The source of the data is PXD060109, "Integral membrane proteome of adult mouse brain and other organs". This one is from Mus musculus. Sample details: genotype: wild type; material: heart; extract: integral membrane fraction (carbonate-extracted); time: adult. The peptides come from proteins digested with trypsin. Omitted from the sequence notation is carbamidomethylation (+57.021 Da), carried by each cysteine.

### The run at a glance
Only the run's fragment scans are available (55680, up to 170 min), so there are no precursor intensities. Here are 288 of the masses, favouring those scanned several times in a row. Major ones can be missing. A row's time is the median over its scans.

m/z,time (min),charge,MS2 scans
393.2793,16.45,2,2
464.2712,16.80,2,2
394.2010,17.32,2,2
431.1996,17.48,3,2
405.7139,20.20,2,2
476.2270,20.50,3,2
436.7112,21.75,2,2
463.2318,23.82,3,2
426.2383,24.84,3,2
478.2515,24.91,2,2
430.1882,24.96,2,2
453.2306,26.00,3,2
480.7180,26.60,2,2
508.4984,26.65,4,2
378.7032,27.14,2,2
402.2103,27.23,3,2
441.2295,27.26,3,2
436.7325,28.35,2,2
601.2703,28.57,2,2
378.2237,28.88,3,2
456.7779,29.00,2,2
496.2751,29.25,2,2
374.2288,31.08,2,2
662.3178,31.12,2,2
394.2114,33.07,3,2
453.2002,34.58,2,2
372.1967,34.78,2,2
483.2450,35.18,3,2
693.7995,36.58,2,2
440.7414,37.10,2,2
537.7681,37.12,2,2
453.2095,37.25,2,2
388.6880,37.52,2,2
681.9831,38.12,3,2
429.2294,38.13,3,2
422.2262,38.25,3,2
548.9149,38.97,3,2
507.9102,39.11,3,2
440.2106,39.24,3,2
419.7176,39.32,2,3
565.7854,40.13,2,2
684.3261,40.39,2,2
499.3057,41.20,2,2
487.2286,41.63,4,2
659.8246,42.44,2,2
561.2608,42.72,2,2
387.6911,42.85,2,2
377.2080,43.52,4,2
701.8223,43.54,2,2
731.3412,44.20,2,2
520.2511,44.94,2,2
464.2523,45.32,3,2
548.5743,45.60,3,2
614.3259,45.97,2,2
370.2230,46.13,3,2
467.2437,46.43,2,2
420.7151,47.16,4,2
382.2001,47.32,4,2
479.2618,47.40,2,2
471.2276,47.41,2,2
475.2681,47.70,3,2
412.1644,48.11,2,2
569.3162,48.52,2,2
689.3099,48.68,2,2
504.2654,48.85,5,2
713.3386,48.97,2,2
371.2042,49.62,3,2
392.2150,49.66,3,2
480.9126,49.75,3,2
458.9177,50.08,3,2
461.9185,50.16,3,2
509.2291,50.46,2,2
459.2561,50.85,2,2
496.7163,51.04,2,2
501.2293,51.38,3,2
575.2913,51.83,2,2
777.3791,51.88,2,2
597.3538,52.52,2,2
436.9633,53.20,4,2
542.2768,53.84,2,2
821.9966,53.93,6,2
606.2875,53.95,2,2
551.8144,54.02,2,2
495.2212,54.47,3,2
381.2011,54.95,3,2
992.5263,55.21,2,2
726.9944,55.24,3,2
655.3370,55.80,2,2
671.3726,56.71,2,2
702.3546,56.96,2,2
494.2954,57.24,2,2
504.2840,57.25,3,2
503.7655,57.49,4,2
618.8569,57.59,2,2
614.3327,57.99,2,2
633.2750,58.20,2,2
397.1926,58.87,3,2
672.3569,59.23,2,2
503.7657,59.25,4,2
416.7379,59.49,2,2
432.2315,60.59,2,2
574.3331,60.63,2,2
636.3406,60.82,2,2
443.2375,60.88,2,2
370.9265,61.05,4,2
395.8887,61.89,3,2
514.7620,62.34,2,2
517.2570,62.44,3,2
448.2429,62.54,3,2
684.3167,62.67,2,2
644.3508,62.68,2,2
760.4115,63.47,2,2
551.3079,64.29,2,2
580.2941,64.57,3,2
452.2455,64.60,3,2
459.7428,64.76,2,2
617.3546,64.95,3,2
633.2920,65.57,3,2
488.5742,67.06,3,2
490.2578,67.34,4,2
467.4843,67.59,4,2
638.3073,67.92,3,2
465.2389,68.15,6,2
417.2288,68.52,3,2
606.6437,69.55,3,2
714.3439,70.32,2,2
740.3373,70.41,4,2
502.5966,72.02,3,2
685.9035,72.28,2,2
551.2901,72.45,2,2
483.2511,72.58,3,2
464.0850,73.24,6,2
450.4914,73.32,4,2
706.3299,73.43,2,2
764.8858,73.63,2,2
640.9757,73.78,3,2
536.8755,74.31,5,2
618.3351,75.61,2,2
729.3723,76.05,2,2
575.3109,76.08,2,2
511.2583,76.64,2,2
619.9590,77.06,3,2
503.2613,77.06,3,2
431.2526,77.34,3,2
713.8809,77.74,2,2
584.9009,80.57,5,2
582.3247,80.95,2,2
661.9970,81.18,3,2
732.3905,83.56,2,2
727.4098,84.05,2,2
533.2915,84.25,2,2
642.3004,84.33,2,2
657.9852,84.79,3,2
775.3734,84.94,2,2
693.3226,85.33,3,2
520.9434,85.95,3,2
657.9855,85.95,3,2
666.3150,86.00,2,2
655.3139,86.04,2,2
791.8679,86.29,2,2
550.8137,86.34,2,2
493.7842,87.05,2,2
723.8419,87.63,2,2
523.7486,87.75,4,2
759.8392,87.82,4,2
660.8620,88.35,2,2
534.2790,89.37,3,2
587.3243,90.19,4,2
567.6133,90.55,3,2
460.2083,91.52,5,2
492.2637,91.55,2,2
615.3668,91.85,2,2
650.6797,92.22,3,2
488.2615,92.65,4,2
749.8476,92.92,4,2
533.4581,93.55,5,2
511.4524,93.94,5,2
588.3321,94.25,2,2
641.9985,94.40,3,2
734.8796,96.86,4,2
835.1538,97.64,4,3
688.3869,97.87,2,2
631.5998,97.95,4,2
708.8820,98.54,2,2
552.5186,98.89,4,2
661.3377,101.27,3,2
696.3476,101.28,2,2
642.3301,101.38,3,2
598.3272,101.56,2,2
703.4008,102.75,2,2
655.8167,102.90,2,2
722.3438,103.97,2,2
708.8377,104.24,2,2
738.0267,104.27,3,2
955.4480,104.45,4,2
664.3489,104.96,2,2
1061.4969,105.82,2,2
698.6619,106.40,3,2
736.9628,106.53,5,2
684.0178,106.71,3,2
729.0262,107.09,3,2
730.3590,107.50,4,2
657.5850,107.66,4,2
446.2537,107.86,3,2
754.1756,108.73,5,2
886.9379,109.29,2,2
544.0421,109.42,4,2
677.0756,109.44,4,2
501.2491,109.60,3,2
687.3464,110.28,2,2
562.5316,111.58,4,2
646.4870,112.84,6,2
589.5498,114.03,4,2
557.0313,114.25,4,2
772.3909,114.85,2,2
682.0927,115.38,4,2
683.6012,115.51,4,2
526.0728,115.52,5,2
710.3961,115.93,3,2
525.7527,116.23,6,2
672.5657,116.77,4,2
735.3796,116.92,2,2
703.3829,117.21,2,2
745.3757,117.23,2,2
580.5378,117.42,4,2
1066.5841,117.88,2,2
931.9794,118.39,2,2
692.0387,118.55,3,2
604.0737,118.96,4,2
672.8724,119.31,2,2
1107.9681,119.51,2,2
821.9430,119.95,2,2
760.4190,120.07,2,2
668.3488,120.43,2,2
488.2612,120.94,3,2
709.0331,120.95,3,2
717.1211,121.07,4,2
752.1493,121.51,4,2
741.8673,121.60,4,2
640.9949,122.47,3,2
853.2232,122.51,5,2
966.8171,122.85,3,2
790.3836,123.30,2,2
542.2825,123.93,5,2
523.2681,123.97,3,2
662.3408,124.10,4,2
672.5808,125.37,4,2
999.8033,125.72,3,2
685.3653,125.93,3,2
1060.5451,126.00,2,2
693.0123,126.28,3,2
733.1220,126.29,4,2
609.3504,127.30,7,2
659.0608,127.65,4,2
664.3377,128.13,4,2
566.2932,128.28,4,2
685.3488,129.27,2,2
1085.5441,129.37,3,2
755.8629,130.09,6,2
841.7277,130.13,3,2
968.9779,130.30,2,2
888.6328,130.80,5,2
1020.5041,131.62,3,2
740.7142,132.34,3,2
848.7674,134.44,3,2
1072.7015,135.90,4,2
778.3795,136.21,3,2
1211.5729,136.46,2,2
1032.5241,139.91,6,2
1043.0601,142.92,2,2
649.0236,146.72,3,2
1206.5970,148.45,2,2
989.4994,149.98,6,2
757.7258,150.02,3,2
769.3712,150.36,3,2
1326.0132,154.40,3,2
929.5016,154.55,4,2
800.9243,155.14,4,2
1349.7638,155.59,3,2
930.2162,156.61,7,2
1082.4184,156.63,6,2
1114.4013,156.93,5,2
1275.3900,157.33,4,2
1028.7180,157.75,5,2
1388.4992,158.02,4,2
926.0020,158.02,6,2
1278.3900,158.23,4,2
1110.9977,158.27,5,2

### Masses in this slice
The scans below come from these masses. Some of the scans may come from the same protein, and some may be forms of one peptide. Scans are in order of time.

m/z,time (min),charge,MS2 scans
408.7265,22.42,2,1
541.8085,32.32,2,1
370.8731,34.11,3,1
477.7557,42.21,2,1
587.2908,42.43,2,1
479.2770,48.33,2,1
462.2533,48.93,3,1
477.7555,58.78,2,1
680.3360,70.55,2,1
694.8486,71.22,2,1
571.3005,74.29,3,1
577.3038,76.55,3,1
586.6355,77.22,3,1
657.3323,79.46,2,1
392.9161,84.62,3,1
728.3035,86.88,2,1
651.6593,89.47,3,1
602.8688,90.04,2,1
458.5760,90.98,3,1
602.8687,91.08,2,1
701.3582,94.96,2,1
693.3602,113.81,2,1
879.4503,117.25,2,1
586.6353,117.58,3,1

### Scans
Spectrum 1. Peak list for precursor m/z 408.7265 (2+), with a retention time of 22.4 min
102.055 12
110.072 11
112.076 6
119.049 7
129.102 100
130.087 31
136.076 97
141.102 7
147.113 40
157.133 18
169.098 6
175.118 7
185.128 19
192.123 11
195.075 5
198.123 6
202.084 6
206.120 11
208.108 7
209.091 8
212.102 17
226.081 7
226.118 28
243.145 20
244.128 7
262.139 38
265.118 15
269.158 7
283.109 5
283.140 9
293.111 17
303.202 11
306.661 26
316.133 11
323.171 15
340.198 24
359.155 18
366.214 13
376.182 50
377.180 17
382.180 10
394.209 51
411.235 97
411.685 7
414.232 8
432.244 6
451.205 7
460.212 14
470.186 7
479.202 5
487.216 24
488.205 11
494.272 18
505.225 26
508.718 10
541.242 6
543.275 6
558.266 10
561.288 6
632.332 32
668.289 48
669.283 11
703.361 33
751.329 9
Annotated peaks: 147.113 (y1+ +K), 303.202 (y2+ +K[Formyl]), 432.244 (y3+ +E), 561.288 (y4+ +E), 703.361 (y6+ +AA), 185.128 (b2+ +IA), 129.102 (y1-H2O+), 130.087 (y1-NH3+), 414.232 (y3-H2O+), 543.275 (y4-H2O+), 157.133 (a2+), 102.055 (imm(E))
Best candidate: IAAEEK[Formyl]K 0.90
Source protein: ATP synthase F(0) complex subunit e, mitochondrial (Atp5me, Q06185)

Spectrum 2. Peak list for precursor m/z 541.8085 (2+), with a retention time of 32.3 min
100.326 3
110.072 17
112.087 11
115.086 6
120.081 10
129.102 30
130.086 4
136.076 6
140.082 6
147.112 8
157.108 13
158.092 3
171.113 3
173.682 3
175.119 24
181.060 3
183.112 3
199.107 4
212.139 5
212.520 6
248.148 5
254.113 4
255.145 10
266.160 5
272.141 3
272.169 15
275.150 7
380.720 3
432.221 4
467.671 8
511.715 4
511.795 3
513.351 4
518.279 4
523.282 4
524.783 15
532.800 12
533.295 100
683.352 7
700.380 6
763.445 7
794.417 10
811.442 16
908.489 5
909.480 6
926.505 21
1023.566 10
Annotated peaks: 175.119 (y1+ +R), 272.169 (y2+ +P), 513.351 (y4+ +LK), 763.445 (y6+ +SY), 926.505 (y7+ +Y), 683.352 (b5+), 811.442 (b6+ +K), 908.489 (b7+ +P), 157.108 (y1-H2O+), 158.092 (y1-NH3+), 255.145 (y2-NH3+), 909.480 (y7-NH3+), 794.417 (b6-NH3+), 532.800 (prec-H2O++), 533.295 (prec-NH3++), 112.087 (imm(R-NH3)), 136.076 (imm(Y))
Best candidate: RYSYLKPR 0.99
Source protein: ATP synthase F(0) complex subunit e, mitochondrial (Atp5me, Q06185)

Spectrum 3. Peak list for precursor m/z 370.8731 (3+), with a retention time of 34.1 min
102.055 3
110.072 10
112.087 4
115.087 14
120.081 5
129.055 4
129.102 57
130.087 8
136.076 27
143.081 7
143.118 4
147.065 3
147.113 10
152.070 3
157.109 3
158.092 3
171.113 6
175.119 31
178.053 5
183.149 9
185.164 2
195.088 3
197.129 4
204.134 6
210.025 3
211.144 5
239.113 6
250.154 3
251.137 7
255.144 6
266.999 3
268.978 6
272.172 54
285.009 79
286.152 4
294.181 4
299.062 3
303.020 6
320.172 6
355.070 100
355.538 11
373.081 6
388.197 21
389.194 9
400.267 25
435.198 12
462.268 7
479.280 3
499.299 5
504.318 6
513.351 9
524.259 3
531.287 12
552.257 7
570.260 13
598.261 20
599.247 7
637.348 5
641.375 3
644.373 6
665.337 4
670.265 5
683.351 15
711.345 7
Relative to scan 2, this peptide measures about 28.00 Da heavier. Shared peaks include scan 2's y1+, y2+ and y4+. Shifted by that mass: scan 2's b5+ to 711.345.
Annotated peaks: 175.119 (y1+ +R), 272.172 (y2+ +P), 400.267 (y3+ +K), 513.351 (y4+ +L), 320.172 (b2+ +RY), 435.198 (b3+ +S[Formyl]), 598.261 (b4+ +Y), 711.345 (b5+ +L), 157.109 (y1-H2O+), 158.092 (y1-NH3+), 255.144 (y2-NH3+), 683.351 (a5+), 112.087 (imm(R-NH3)), 136.076 (imm(Y))
Best candidate: RYS[Formyl]YLKPR 0.85
Source protein: ATP synthase F(0) complex subunit e, mitochondrial (Atp5me, Q06185)

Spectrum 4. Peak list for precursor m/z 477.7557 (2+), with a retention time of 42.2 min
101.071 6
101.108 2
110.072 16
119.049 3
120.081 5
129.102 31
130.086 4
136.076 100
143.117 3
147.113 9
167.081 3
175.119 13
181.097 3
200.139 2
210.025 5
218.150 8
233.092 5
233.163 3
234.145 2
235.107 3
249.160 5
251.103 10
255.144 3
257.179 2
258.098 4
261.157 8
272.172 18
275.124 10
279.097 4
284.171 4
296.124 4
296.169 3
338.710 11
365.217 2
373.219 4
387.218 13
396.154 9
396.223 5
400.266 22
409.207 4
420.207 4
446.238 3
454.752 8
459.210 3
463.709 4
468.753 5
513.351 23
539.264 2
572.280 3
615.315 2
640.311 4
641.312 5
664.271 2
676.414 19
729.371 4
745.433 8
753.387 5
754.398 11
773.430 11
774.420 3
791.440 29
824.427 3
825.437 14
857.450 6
Compared with scan 3, this peptide measures about 156.10 Da lighter. The peaks in common include that scan's y1+, y2+, y3+ and y4+. Moved by the same mass: scan 3's b3+ to 279.097 (b2+ here).
Annotated peaks: 175.119 (y1+ +R), 272.172 (y2+ +P), 400.266 (y3+ +K), 513.351 (y4+ +L), 257.179 (y4++), 676.414 (y5+ +Y), 338.710 (y5++), 791.440 (y6+ +S[Formyl]), 396.223 (y6++), 279.097 (b2+ +YS[Formyl]), 255.144 (y2-NH3+), 773.430 (y6-H2O+), 774.420 (y6-NH3+), 387.218 (y6-H2O++), 251.103 (a2+), 468.753 (prec-H2O++), 101.108 (imm(K)), 136.076 (imm(Y))
Best candidate: YS[Formyl]YLKPR 0.90
Source protein: ATP synthase F(0) complex subunit e, mitochondrial (Atp5me, Q06185)

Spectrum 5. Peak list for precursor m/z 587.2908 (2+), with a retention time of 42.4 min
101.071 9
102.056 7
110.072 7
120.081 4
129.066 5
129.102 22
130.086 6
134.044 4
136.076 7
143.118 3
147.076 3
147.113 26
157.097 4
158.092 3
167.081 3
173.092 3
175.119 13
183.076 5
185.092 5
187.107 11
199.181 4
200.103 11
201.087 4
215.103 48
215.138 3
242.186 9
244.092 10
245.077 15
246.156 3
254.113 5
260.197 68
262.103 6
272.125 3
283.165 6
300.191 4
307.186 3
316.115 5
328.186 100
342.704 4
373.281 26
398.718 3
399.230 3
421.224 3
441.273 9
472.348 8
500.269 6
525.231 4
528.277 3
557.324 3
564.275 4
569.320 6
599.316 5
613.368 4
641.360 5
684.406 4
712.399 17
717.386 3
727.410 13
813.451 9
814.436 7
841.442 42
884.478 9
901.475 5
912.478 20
Annotated peaks: 134.044 (y1+ +D), 262.103 (y2+ +Q), 528.277 (b4+), 641.360 (b5+ +L), 712.399 (b6+ +A), 841.442 (b7+ +E), 421.224 (b7++), 912.478 (b8+ +A), 244.092 (y2-H2O+), 245.077 (y2-NH3+), 316.115 (y3-NH3+), 215.138 (a2+), 613.368 (a5+), 684.406 (a6+), 813.451 (a7+), 884.478 (a8+), 101.071 (imm(Q)), 102.056 (imm(E))
Best candidate: IERELAEAQD 0.99
Source protein: ATP synthase F(0) complex subunit e, mitochondrial (Atp5me, Q06185)

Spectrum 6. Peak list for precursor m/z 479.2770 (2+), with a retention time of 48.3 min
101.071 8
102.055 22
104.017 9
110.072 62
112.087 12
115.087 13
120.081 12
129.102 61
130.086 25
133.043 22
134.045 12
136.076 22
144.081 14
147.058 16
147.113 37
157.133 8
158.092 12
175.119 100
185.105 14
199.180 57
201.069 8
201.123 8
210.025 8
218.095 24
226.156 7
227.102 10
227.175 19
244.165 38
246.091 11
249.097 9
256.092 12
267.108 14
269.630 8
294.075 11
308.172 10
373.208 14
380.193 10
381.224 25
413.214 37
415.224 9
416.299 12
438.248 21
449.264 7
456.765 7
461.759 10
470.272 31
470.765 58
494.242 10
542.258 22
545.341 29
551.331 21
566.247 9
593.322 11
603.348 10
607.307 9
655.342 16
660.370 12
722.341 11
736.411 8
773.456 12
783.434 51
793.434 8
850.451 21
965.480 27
Annotated peaks: 175.119 (y1+ +R), 416.299 (y3+ +LK), 545.341 (y4+ +E), 660.370 (y5+ +D), 773.456 (y6+ +L), 185.105 (b1+ +[Formyl]-R), 413.214 (b3+ +LD), 542.258 (b4+ +E), 655.342 (b5+ +L), 783.434 (b6+ +K), 158.092 (y1-NH3+), 470.272 (prec-H2O++), 470.765 (prec-NH3++), 102.055 (imm(E)), 112.087 (imm(R-NH3))
Best candidate: [Formyl]-RLDELKR 0.75
Source protein: ATP synthase F(0) complex subunit e, mitochondrial (Atp5me, Q06185) (or a close relative), if the peptide is right

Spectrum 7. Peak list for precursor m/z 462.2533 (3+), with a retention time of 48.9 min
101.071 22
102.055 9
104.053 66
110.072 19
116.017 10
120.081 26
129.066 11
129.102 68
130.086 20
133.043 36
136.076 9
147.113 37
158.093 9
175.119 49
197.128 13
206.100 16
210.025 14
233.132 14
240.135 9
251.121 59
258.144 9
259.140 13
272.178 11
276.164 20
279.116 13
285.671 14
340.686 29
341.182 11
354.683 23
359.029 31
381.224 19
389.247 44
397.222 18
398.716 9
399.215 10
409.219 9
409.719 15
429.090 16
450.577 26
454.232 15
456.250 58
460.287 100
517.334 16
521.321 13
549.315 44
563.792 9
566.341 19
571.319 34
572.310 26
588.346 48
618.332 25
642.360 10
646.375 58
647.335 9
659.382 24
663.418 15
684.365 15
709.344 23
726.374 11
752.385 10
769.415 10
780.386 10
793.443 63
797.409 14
Annotated peaks: 175.119 (y1+ +R), 276.164 (y2+ +T), 389.247 (y3+ +L), 460.287 (y4+ +A), 588.346 (y5+ +Q), 659.382 (y6+ +A), 572.310 (y10++), 566.341 (b5+), 726.374 (b6+ +C), 797.409 (b7+ +A), 399.215 (b7++), 158.093 (y1-NH3+), 259.140 (y2-NH3+), 571.319 (y5-NH3+), 285.671 (y5-H2O++), 642.360 (y6-NH3+), 563.792 (y10-NH3++), 381.224 (b3-NH3+), 549.315 (b5-NH3+), 709.344 (b6-NH3+), 354.683 (b6-H2O++), 780.386 (b7-NH3+), 454.232 (b8-H2O++), 101.071 (a1+), 769.415 (a7+), 456.250 (prec-H2O+++), 133.043 (imm(C(cam)))
Best candidate: QLRPACAQALTR 0.99
Source protein: Mitochondrial Rho GTPase 2 (Rhot2, Q8JZN7)

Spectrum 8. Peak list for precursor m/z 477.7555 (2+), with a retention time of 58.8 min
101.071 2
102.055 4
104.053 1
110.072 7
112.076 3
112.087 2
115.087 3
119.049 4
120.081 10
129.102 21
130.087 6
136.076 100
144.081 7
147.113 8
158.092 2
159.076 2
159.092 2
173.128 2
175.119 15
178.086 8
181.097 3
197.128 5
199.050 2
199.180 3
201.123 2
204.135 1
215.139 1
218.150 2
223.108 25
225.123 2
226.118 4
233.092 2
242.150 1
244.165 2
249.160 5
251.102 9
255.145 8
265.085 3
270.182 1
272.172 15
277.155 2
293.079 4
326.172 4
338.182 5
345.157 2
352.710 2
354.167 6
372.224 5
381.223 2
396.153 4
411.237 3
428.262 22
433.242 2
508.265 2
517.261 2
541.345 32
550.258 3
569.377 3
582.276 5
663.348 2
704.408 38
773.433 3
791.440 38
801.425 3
The same precursor as scan 4, but 17 min later. A modification may sit on another residue here, which would move the fragments between the two sites. Shared peaks include scan 4's y1+, y2+ and y6+.
Annotated peaks: 175.119 (y1+ +R), 272.172 (y2+ +P), 428.262 (y3+ +K[Formyl]), 541.345 (y4+ +L), 704.408 (y5+ +Y), 352.710 (y5++), 791.440 (y6+ +S), 251.102 (b2+ +YS), 158.092 (y1-NH3+), 255.145 (y2-NH3+), 411.237 (y3-NH3+), 773.433 (y6-H2O+), 233.092 (b2-H2O+), 396.153 (b3-H2O+), 223.108 (a2+), 249.160 (internal-YL-CO), 270.182 (internal-LK[Formyl]), 277.155 (internal-YL), 433.242 (internal-YLK[Formyl]), 112.087 (imm(R-NH3)), 136.076 (imm(Y))
Best candidate: YSYLK[Formyl]PR 0.90
Source protein: ATP synthase F(0) complex subunit e, mitochondrial (Atp5me, Q06185)

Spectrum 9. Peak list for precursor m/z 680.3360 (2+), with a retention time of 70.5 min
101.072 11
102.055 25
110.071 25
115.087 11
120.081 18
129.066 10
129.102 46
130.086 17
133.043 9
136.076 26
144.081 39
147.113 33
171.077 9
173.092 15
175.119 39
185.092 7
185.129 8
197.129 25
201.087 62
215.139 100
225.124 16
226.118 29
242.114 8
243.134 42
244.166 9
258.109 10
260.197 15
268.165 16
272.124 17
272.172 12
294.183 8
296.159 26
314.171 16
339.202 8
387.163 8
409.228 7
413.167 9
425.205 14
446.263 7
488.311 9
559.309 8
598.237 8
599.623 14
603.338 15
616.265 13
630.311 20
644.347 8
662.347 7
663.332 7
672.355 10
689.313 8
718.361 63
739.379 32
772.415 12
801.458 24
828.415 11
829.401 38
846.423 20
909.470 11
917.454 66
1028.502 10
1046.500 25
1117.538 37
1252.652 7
Annotated peaks: 147.113 (y1+ +K), 260.197 (y2+ +L), 488.311 (y4+ +S[Formyl]I), 603.338 (y5+ +D), 718.361 (y6+ +D), 846.423 (y7+ +Q), 917.454 (y8+ +A), 1046.500 (y9+ +E), 1117.538 (y10+ +A), 243.134 (b2+ +EL), 314.171 (b3+ +A), 129.102 (y1-H2O+), 130.086 (y1-NH3+), 828.415 (y7-H2O+), 829.401 (y7-NH3+), 225.124 (b2-H2O+), 296.159 (b3-H2O+), 425.205 (b4-H2O+), 102.055 (a1+), 215.139 (a2+), 173.092 (internal-AE-CO), 185.129 (internal-LA), 201.087 (internal-AE), 272.124 (internal-AEA), 101.072 (imm(Q))
Best candidate: ELAEAQDDS[Formyl]ILK 0.90
Source protein: ATP synthase F(0) complex subunit e, mitochondrial (Atp5me, Q06185)

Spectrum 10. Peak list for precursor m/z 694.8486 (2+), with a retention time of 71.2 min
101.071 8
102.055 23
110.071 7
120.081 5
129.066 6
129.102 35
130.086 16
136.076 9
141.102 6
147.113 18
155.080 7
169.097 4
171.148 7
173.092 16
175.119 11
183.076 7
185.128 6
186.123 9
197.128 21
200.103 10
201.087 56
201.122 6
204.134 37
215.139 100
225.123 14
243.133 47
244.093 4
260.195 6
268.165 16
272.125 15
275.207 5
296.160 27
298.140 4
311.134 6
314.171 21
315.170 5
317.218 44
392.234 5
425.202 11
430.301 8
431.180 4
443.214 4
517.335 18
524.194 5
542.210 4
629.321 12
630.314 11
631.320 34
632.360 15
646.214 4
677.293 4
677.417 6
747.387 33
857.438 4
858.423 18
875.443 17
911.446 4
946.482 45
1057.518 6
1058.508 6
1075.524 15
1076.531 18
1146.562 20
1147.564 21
Annotated peaks: no assignments
Best candidate: no reliable match

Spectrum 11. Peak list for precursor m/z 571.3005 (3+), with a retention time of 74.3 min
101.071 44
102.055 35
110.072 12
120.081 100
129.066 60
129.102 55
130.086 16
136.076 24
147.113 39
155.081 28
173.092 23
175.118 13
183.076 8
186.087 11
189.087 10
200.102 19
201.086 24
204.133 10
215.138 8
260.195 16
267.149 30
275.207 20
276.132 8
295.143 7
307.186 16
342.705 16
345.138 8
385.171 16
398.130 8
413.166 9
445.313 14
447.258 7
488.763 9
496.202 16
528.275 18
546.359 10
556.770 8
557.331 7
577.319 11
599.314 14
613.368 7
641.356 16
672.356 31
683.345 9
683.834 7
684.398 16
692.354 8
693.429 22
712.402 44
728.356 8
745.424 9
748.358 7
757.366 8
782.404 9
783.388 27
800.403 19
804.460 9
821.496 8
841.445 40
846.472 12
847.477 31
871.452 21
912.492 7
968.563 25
Relative to scan 5, the neutral mass is about 538.31 Da heavier. Shared peaks include scan 5's b4+, b5+, b6+, b7+ and b8+. Moved by the same mass: that scan's y1+ to 672.356 (y6+ here), y2+ to 800.403 (y7+ here).
Annotated peaks: 147.113 (y1+ +K), 260.195 (y2+ +L), 557.331 (y5+ +D[Dehydrated]SI), 672.356 (y6+ +D), 800.403 (y7+ +Q), 871.452 (y8+ +A), 528.275 (b4+), 641.356 (b5+ +L), 712.402 (b6+ +A), 841.445 (b7+ +E), 912.492 (b8+ +A), 783.388 (b14++), 129.102 (y1-H2O+), 130.086 (y1-NH3+), 782.404 (y7-H2O+), 215.138 (a2+), 613.368 (a5+), 413.166 (internal-DD[Dehydrated]SI), 101.071 (imm(Q)), 102.055 (imm(E))
Best candidate: IERELAEAQDD[Dehydrated]SILK 0.50 / IERELAEAQDDS[Dehydrated]ILK 0.20 / IERELAEAQD[Dehydrated]DSILK 0.15
The fragments leave the site open.
Source protein: ATP synthase F(0) complex subunit e, mitochondrial (Atp5me, Q06185)

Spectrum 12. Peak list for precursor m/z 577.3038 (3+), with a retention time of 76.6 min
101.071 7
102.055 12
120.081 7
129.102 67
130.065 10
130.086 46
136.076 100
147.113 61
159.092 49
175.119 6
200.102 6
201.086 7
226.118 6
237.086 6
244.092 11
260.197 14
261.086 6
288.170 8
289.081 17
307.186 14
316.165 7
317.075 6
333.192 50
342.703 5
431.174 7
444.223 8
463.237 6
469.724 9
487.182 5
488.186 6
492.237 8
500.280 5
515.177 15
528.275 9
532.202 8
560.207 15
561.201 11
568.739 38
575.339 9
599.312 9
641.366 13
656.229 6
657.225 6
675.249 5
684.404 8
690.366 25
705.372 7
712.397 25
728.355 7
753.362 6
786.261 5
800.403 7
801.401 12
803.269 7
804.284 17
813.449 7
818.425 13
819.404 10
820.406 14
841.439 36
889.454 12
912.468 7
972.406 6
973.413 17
Compared with scan 5, this peptide measures about 556.32 Da heavier. Shared peaks include scan 5's b4+, b5+, b6+, b7+ and b8+. Shifted by that mass: scan 5's y1+ to 690.366 (y6+ here), y2+ to 818.425 (y7+ here).
Annotated peaks: 147.113 (y1+ +K), 260.197 (y2+ +L), 575.339 (y5+ +DSI), 288.170 (y5++), 690.366 (y6+ +D), 818.425 (y7+ +Q), 889.454 (y8+ +A), 528.275 (b4+), 641.366 (b5+ +L), 712.397 (b6+ +A), 841.439 (b7+ +E), 912.468 (b8+ +A), 129.102 (y1-H2O+), 130.086 (y1-NH3+), 800.403 (y7-H2O+), 801.401 (y7-NH3+), 500.280 (a4+), 684.404 (a6+), 813.449 (a7+), 431.174 (internal-DDSI), 101.071 (imm(Q)), 102.055 (imm(E))
Best candidate: IERELAEAQDDSILK 0.99
Source protein: ATP synthase F(0) complex subunit e, mitochondrial (Atp5me, Q06185)

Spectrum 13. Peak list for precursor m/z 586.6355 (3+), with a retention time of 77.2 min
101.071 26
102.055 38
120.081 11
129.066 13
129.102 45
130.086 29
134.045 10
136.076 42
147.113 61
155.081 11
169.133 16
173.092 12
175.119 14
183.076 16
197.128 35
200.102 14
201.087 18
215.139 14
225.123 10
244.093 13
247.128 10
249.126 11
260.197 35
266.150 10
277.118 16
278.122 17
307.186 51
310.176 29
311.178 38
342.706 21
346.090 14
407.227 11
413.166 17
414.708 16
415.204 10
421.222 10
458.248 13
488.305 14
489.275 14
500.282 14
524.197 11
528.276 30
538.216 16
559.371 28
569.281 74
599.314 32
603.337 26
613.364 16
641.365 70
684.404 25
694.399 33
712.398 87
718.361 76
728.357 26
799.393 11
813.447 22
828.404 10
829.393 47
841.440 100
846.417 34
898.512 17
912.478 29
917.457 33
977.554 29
Relative to scan 12, the neutral mass is about 28.00 Da heavier. The peaks in common include that scan's b4+, b5+, b6+, b7+, b8+, y1+ and y2+. Moved by the same mass: that scan's y5+ to 603.337, y6+ to 718.361, y7+ to 846.417, y8+ to 917.457.
Annotated peaks: 147.113 (y1+ +K), 260.197 (y2+ +L), 488.305 (y4+ +S[Formyl]I), 603.337 (y5+ +D), 718.361 (y6+ +D), 846.417 (y7+ +Q), 917.457 (y8+ +A), 528.276 (b4+), 641.365 (b5+ +L), 712.398 (b6+ +A), 841.440 (b7+ +E), 421.222 (b7++), 912.478 (b8+ +A), 129.102 (y1-H2O+), 130.086 (y1-NH3+), 828.404 (y7-H2O+), 829.393 (y7-NH3+), 414.708 (y7-H2O++), 415.204 (y7-NH3++), 225.123 (b2-H2O+), 569.281 (b10-H2O++), 215.139 (a2+), 500.282 (a4+), 613.364 (a5+), 684.404 (a6+), 813.447 (a7+), 173.092 (internal-AE-CO), 183.076 (internal-AE-H2O), 200.102 (internal-AQ), 201.087 (internal-AE), 244.093 (internal-QD), 346.090 (internal-DDS[Formyl]), 101.071 (imm(Q)), 102.055 (imm(E))
Best candidate: IERELAEAQDDS[Formyl]ILK 0.90
Source protein: ATP synthase F(0) complex subunit e, mitochondrial (Atp5me, Q06185)

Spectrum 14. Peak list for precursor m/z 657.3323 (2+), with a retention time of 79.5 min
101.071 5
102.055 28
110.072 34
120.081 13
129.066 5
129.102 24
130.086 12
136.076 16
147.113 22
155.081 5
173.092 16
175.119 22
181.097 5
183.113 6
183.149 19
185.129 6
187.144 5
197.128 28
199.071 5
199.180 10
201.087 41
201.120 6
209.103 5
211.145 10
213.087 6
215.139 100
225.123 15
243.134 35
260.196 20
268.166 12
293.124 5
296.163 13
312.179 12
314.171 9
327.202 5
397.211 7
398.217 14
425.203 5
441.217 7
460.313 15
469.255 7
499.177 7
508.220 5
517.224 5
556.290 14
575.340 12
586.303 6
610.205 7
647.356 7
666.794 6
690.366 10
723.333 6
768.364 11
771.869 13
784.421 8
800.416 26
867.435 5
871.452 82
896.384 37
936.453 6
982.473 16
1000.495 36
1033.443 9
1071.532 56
Against scan 9, this peptide measures about 46.01 Da lighter. Recurring here: scan 9's b2+, b3+, y1+ and y2+. Shifted by that mass: that scan's y7+ to 800.416, y8+ to 871.452, y9+ to 1000.495, y10+ to 1071.532.
Annotated peaks: 147.113 (y1+ +K), 260.196 (y2+ +L), 460.313 (y4+ +SI), 575.340 (y5+ +D), 800.416 (y7+ +QD[Dehydrated]), 871.452 (y8+ +A), 1000.495 (y9+ +E), 1071.532 (y10+ +A), 243.134 (b2+ +EL), 314.171 (b3+ +A), 129.102 (y1-H2O+), 130.086 (y1-NH3+), 225.123 (b2-H2O+), 296.163 (b3-H2O+), 425.203 (b4-H2O+), 102.055 (a1+), 215.139 (a2+), 173.092 (internal-AE-CO), 185.129 (internal-LA), 201.087 (internal-AE), 101.071 (imm(Q))
Best candidate: ELAEAQD[Dehydrated]DSILK 0.55
Source protein: ATP synthase F(0) complex subunit e, mitochondrial (Atp5me, Q06185), if the peptide is right

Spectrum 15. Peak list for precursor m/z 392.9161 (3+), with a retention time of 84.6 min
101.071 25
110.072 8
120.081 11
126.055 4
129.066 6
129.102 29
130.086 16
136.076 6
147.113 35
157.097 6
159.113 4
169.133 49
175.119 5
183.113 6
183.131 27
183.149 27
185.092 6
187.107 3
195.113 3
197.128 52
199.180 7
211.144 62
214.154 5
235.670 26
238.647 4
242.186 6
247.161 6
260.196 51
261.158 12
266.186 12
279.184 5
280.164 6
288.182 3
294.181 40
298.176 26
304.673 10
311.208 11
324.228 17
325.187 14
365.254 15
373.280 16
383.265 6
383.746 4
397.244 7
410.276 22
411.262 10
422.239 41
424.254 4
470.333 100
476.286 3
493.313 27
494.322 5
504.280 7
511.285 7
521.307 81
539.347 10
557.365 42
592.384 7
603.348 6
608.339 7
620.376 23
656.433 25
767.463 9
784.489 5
Annotated peaks: 147.113 (y1+ +K), 260.196 (y2+ +I), 373.280 (y3+ +L), 470.333 (y4+ +P), 235.670 (y4++), 557.365 (y5+ +S), 279.184 (y5++), 656.433 (y6+ +V), 784.489 (y7+ +Q), 197.128 (b2+ +VP), 294.181 (b3+ +P), 521.307 (b5+ +VQ), 620.376 (b6+ +V), 129.102 (y1-H2O+), 130.086 (y1-NH3+), 242.186 (y2-H2O+), 767.463 (y7-NH3+), 383.746 (y7-H2O++), 504.280 (b5-NH3+), 603.348 (b6-NH3+), 169.133 (a2+), 266.186 (a3+), 493.313 (a5+), 592.384 (a6+), 157.097 (internal-SP-CO), 159.113 (internal-VS-CO), 183.149 (internal-PL-CO), 185.092 (internal-SP), 187.107 (internal-VS), 195.113 (internal-PP), 211.144 (internal-PL), 280.164 (internal-SPL-H2O), 298.176 (internal-SPL), 324.228 (internal-PLI), 325.187 (internal-PVQ), 397.244 (internal-VSPL), 411.262 (internal-SPLI), 422.239 (internal-PPVQ), 424.254 (internal-PVQV), 511.285 (internal-PVQVS), 608.339 (internal-PPVQVS), 101.071 (imm(Q))
Best candidate: VPPVQVSPLIK 0.99
Source protein: ATP synthase F(0) complex subunit e, mitochondrial (Atp5me, Q06185)

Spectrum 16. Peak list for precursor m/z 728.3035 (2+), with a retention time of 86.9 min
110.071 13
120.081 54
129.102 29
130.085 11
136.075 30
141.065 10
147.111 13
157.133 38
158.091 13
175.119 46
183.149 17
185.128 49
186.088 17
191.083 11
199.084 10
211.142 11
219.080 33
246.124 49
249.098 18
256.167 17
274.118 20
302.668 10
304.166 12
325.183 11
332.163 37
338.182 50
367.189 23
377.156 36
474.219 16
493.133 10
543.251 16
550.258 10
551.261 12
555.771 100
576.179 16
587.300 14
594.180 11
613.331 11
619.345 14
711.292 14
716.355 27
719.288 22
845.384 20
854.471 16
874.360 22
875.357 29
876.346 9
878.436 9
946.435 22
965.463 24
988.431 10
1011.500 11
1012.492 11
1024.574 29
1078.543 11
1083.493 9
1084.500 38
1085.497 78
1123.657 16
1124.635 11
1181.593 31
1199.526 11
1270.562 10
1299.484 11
Annotated peaks: no assignments
Best candidate: unidentified

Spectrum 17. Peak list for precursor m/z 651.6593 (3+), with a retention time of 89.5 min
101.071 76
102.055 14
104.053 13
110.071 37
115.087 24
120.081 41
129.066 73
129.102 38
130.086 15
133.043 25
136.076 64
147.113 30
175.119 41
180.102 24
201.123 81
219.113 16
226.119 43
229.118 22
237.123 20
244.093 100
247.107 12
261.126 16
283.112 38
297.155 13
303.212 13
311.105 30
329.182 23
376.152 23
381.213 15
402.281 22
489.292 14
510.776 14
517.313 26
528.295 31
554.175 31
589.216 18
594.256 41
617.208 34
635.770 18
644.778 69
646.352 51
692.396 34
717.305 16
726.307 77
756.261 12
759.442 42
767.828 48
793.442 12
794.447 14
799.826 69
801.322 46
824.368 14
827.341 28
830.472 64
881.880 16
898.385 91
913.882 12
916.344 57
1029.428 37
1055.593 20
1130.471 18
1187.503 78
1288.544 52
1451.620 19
Annotated peaks: 175.119 (y1+ +R), 303.212 (y2+ +K), 402.281 (y3+ +V), 517.313 (y4+ +D), 646.352 (y5+ +E), 759.442 (y6+ +L), 830.472 (y7+ +A), 1055.593 (y9+ +PQ), 528.295 (y9++), 617.208 (b5+), 827.341 (b7+ +PL), 898.385 (b8+ +A), 767.828 (b14-NH3++), 589.216 (a5+), 297.155 (internal-APQ), 101.071 (imm(Q)), 102.055 (imm(E)), 110.071 (imm(H)), 120.081 (imm(F)), 133.043 (imm(C(cam)))
Best candidate: [Formyl]-SCFGHPLAPQALEDVKR 0.55 / S[Formyl]CFGHPLAPQALEDVKR 0.25
The fragments leave the site open.
Source protein: Mitochondrial Rho GTPase 2 (Rhot2, Q8JZN7), if the peptide is right

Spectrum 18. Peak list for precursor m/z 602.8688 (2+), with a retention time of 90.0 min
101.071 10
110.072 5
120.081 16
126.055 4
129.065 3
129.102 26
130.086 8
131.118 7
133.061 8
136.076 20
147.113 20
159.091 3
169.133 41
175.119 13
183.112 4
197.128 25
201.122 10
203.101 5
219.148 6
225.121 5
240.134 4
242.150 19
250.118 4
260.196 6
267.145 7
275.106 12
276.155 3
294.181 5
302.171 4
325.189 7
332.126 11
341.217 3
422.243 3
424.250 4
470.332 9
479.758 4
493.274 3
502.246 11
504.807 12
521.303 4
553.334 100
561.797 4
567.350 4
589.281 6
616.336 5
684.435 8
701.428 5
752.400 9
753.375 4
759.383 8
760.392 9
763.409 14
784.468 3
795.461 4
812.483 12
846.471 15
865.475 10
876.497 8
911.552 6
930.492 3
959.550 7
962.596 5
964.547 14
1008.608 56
Relative to scan 15, this peptide measures about 28.00 Da heavier. The peaks in common include scan 15's b2+, b3+, b5+, y1+, y2+ and y4+. Shifted by that mass: scan 15's y6+ to 684.435, y7+ to 812.483.
Annotated peaks: 147.113 (y1+ +K), 260.196 (y2+ +I), 470.332 (y4+ +PL), 684.435 (y6+ +VS[Formyl]), 812.483 (y7+ +Q), 911.552 (y8+ +V), 1008.608 (y9+ +P), 504.807 (y9++), 553.334 (y10++ +P), 197.128 (b2+ +VP), 294.181 (b3+ +P), 521.303 (b5+ +VQ), 129.102 (y1-H2O+), 130.086 (y1-NH3+), 567.350 (y5-H2O+), 795.461 (y7-NH3+), 169.133 (a2+), 101.071 (imm(Q))
Best candidate: VPPVQVS[Formyl]PLIK 0.90
Source protein: ATP synthase F(0) complex subunit e, mitochondrial (Atp5me, Q06185)

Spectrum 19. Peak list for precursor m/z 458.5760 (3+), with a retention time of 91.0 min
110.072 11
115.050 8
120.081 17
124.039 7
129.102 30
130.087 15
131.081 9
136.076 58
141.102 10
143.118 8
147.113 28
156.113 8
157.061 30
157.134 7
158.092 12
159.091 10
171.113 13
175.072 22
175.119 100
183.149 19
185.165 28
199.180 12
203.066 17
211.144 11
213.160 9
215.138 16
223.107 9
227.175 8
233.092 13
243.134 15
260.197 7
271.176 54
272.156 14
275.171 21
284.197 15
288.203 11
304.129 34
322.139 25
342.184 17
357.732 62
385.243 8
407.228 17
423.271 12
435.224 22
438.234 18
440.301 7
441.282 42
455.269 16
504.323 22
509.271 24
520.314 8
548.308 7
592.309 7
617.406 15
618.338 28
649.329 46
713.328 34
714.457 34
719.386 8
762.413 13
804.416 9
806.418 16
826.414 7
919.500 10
Annotated peaks: 147.113 (y1+ +K), 275.171 (y3+ +GA), 438.234 (y4+ +Y), 509.271 (y5+ +A), 713.328 (y7+ +GM[Oxidation]), 826.414 (y8+ +I), 322.139 (b3+ +YSA), 435.224 (b4+ +L), 548.308 (b5+ +I), 129.102 (y1-H2O+), 130.087 (y1-NH3+), 592.309 (y6-CH4SO+), 649.329 (y7-CH4SO+), 762.413 (y8-CH4SO+), 233.092 (b2-H2O+), 304.129 (b3-H2O+), 223.107 (a2+), 407.228 (a4+), 520.314 (a5+), 284.197 (internal-IIG), 385.243 (internal-SALI), 136.076 (imm(Y))
Best candidate: YSALIIGM[Oxidation]AYGAK 0.99
Source protein: ATP synthase F(0) complex subunit e, mitochondrial (Atp5me, Q06185)

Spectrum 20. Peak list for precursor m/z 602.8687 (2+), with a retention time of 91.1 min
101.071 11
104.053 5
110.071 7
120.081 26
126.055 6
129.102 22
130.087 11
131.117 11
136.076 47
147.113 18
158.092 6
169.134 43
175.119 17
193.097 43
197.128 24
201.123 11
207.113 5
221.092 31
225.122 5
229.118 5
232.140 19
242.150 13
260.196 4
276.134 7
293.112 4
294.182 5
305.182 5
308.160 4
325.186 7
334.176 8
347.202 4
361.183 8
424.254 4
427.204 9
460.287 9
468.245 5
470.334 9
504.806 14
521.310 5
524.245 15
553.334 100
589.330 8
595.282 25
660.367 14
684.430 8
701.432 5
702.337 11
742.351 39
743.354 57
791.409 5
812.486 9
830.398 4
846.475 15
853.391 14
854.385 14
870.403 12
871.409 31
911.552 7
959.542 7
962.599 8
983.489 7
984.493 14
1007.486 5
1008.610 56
The same precursor as scan 18. Shared peaks include that scan's y2+, y4+, y6+, y7+, y8+, y9+, y9++ and y10++.
Annotated peaks: 147.113 (y1+ +K), 260.196 (y2+ +I), 470.334 (y4+ +PL), 684.430 (y6+ +VS[Formyl]), 812.486 (y7+ +Q), 911.552 (y8+ +V), 1008.610 (y9+ +P), 504.806 (y9++), 553.334 (y10++ +P), 197.128 (b2+ +VP), 294.182 (b3+ +P), 521.310 (b5+ +VQ), 129.102 (y1-H2O+), 130.087 (y1-NH3+), 169.134 (a2+), 325.186 (internal-PVQ), 424.254 (internal-PVQV), 101.071 (imm(Q))
Best candidate: VPPVQVS[Formyl]PLIK 0.90
Source protein: ATP synthase F(0) complex subunit e, mitochondrial (Atp5me, Q06185)

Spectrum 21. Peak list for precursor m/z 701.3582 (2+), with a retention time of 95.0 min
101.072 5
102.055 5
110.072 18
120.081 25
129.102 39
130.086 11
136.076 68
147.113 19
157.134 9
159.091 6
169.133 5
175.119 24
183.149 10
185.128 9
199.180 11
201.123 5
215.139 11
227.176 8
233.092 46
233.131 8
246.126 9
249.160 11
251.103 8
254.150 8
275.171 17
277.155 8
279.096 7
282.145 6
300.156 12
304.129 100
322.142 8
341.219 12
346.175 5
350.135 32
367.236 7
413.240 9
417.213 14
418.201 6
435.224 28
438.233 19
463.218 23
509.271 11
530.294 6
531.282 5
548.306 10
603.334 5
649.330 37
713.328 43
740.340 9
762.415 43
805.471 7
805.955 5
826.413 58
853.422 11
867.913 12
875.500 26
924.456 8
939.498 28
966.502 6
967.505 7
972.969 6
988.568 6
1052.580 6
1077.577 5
Annotated peaks: 147.113 (y1+ +K), 275.171 (y3+ +GA), 438.233 (y4+ +Y), 509.271 (y5+ +A), 713.328 (y7+ +GM[Oxidation]), 826.413 (y8+ +I), 939.498 (y9+ +I), 1052.580 (y10+ +L), 279.096 (b2+ +[Formyl]-YS), 350.135 (b3+ +A), 463.218 (b4+ +L), 129.102 (y1-H2O+), 130.086 (y1-NH3+), 201.123 (y2-NH3+), 649.330 (y7-CH4SO+), 762.415 (y8-CH4SO+), 875.500 (y9-CH4SO+), 251.103 (a2+), 322.142 (a3+), 435.224 (a4+), 136.076 (imm(Y))
Best candidate: [Formyl]-YSALIIGM[Oxidation]AYGAK 0.40 / YS[Formyl]ALIIGM[Oxidation]AYGAK 0.15
The fragments leave the site open.
Source protein: ATP synthase F(0) complex subunit e, mitochondrial (Atp5me, Q06185), if the peptide is right

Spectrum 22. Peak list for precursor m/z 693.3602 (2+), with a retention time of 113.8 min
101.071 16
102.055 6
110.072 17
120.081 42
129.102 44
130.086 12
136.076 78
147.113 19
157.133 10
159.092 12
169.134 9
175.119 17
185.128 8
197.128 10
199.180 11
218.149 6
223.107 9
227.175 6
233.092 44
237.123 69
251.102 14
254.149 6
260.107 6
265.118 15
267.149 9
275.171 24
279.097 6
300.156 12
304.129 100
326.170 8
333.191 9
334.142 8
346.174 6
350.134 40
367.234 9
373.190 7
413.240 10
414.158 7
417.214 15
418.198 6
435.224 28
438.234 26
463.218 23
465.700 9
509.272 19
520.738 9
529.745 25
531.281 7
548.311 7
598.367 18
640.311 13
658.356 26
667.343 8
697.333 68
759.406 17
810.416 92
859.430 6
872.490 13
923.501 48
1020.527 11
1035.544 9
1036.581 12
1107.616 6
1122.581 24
Compared with scan 19, this peptide measures about 12.00 Da heavier. Shared peaks include that scan's y1+, y3+, y4+ and y5+.
Annotated peaks: 147.113 (y1+ +K), 218.149 (y2+ +A), 275.171 (y3+ +G), 438.234 (y4+ +Y), 509.272 (y5+ +A), 640.311 (y6+ +M), 697.333 (y7+ +G), 810.416 (y8+ +I), 923.501 (y9+ +I), 1036.581 (y10+ +L), 1107.616 (y11+ +A), 279.097 (b2+ +[Formyl]-YS), 350.134 (b3+ +A), 463.218 (b4+ +L), 129.102 (y1-H2O+), 130.086 (y1-NH3+), 859.430 (b8-H2O+), 251.102 (a2+), 435.224 (a4+), 260.107 (internal-GMA), 373.190 (internal-IGMA), 136.076 (imm(Y))
Best candidate: [Formyl]-YSALIIGMAYGAK 0.65 / YS[Formyl]ALIIGMAYGAK 0.20
The fragments leave the site open.
Source protein: ATP synthase F(0) complex subunit e, mitochondrial (Atp5me, Q06185)

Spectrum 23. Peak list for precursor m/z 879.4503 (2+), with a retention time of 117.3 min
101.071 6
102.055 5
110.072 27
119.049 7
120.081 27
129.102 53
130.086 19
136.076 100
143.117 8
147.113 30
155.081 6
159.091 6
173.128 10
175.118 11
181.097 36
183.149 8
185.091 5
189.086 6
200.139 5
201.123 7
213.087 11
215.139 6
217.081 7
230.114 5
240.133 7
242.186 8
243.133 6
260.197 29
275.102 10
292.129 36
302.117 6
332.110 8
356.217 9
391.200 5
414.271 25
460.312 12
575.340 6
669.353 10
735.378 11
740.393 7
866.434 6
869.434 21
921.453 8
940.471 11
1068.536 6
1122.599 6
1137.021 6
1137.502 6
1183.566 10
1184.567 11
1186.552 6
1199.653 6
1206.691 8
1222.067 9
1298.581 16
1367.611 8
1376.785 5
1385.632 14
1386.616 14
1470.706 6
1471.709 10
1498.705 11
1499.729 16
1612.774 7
Annotated peaks: no assignments
Best candidate: unassigned

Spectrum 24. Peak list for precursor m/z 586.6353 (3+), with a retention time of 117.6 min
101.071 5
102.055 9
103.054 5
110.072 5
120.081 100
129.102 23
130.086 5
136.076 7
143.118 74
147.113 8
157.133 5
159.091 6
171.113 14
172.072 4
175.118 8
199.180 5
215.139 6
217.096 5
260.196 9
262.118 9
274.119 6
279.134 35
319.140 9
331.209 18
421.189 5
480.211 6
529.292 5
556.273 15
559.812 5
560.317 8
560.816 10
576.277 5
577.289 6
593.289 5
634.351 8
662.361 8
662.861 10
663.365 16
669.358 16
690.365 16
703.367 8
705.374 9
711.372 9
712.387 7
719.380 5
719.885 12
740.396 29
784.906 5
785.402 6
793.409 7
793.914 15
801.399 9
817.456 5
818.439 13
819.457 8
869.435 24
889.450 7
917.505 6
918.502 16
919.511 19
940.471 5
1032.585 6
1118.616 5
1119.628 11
Compared with scan 12, the neutral mass is about 27.99 Da heavier. The peaks in common include that scan's y1+, y2+ and y6+. Moved by the same mass: that scan's b4+ to 556.273, b5+ to 669.358, b6+ to 740.396, b7+ to 869.435, b8+ to 940.471.
Annotated peaks: 147.113 (y1+ +K), 260.196 (y2+ +L), 690.365 (y6+), 556.273 (b4+), 669.358 (b5+ +L), 740.396 (b6+ +A), 869.435 (b7+ +E), 940.471 (b8+ +A), 129.102 (y1-H2O+), 130.086 (y1-NH3+), 801.399 (y7-NH3+), 101.071 (imm(Q)), 102.055 (imm(E))
Best candidate: [Formyl]-IERELAEAQDDSILK 0.75
Source protein: ATP synthase F(0) complex subunit e, mitochondrial (Atp5me, Q06185), if the peptide is right

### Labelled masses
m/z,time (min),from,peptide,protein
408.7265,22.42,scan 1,IAAEEK[Formyl]K,Atp5me
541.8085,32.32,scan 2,RYSYLKPR,Atp5me
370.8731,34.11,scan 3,RYS[Formyl]YLKPR,Atp5me
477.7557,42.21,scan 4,YS[Formyl]YLKPR,Atp5me
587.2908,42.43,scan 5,IERELAEAQD,Atp5me
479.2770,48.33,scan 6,[Formyl]-RLDELKR (uncertain),"Atp5me (or a close relative), if the peptide is right"
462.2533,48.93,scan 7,QLRPACAQALTR,Rhot2
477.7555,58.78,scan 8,YSYLK[Formyl]PR,Atp5me
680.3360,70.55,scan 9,ELAEAQDDS[Formyl]ILK,Atp5me
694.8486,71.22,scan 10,unassigned,-
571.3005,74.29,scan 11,IERELAEAQDD[Dehydrated]SILK (site uncertain),Atp5me
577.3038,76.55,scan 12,IERELAEAQDDSILK,Atp5me
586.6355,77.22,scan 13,IERELAEAQDDS[Formyl]ILK,Atp5me
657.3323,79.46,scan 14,ELAEAQD[Dehydrated]DSILK (uncertain),"Atp5me, if the peptide is right"
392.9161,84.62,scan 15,VPPVQVSPLIK,Atp5me
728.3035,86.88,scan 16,unassigned,-
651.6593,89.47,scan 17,[Formyl]-SCFGHPLAPQALEDVKR (uncertain),"Rhot2, if the peptide is right"
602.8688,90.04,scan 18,VPPVQVS[Formyl]PLIK,Atp5me
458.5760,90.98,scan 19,YSALIIGM[Oxidation]AYGAK,Atp5me
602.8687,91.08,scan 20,VPPVQVS[Formyl]PLIK,Atp5me
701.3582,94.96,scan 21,[Formyl]-YSALIIGM[Oxidation]AYGAK (only a guess),"Atp5me, if the peptide is right"
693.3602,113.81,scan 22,[Formyl]-YSALIIGMAYGAK (site uncertain),Atp5me
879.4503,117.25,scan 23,unassigned,-
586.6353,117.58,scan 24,[Formyl]-IERELAEAQDDSILK (uncertain),"Atp5me, if the peptide is right"

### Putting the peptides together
- Scans 1, 2, 3, 4, 5, 8, 9, 11, 12, 13, 15, 18, 19, 20 and 22: 8 peptides of ATP synthase F(0) complex subunit e, mitochondrial (Atp5me, Q06185). These scans cover residues 2-12, 16-36, 43-49 and 57-71 of its 71 residues. Scans 6, 14, 21 and 24 may belong here too.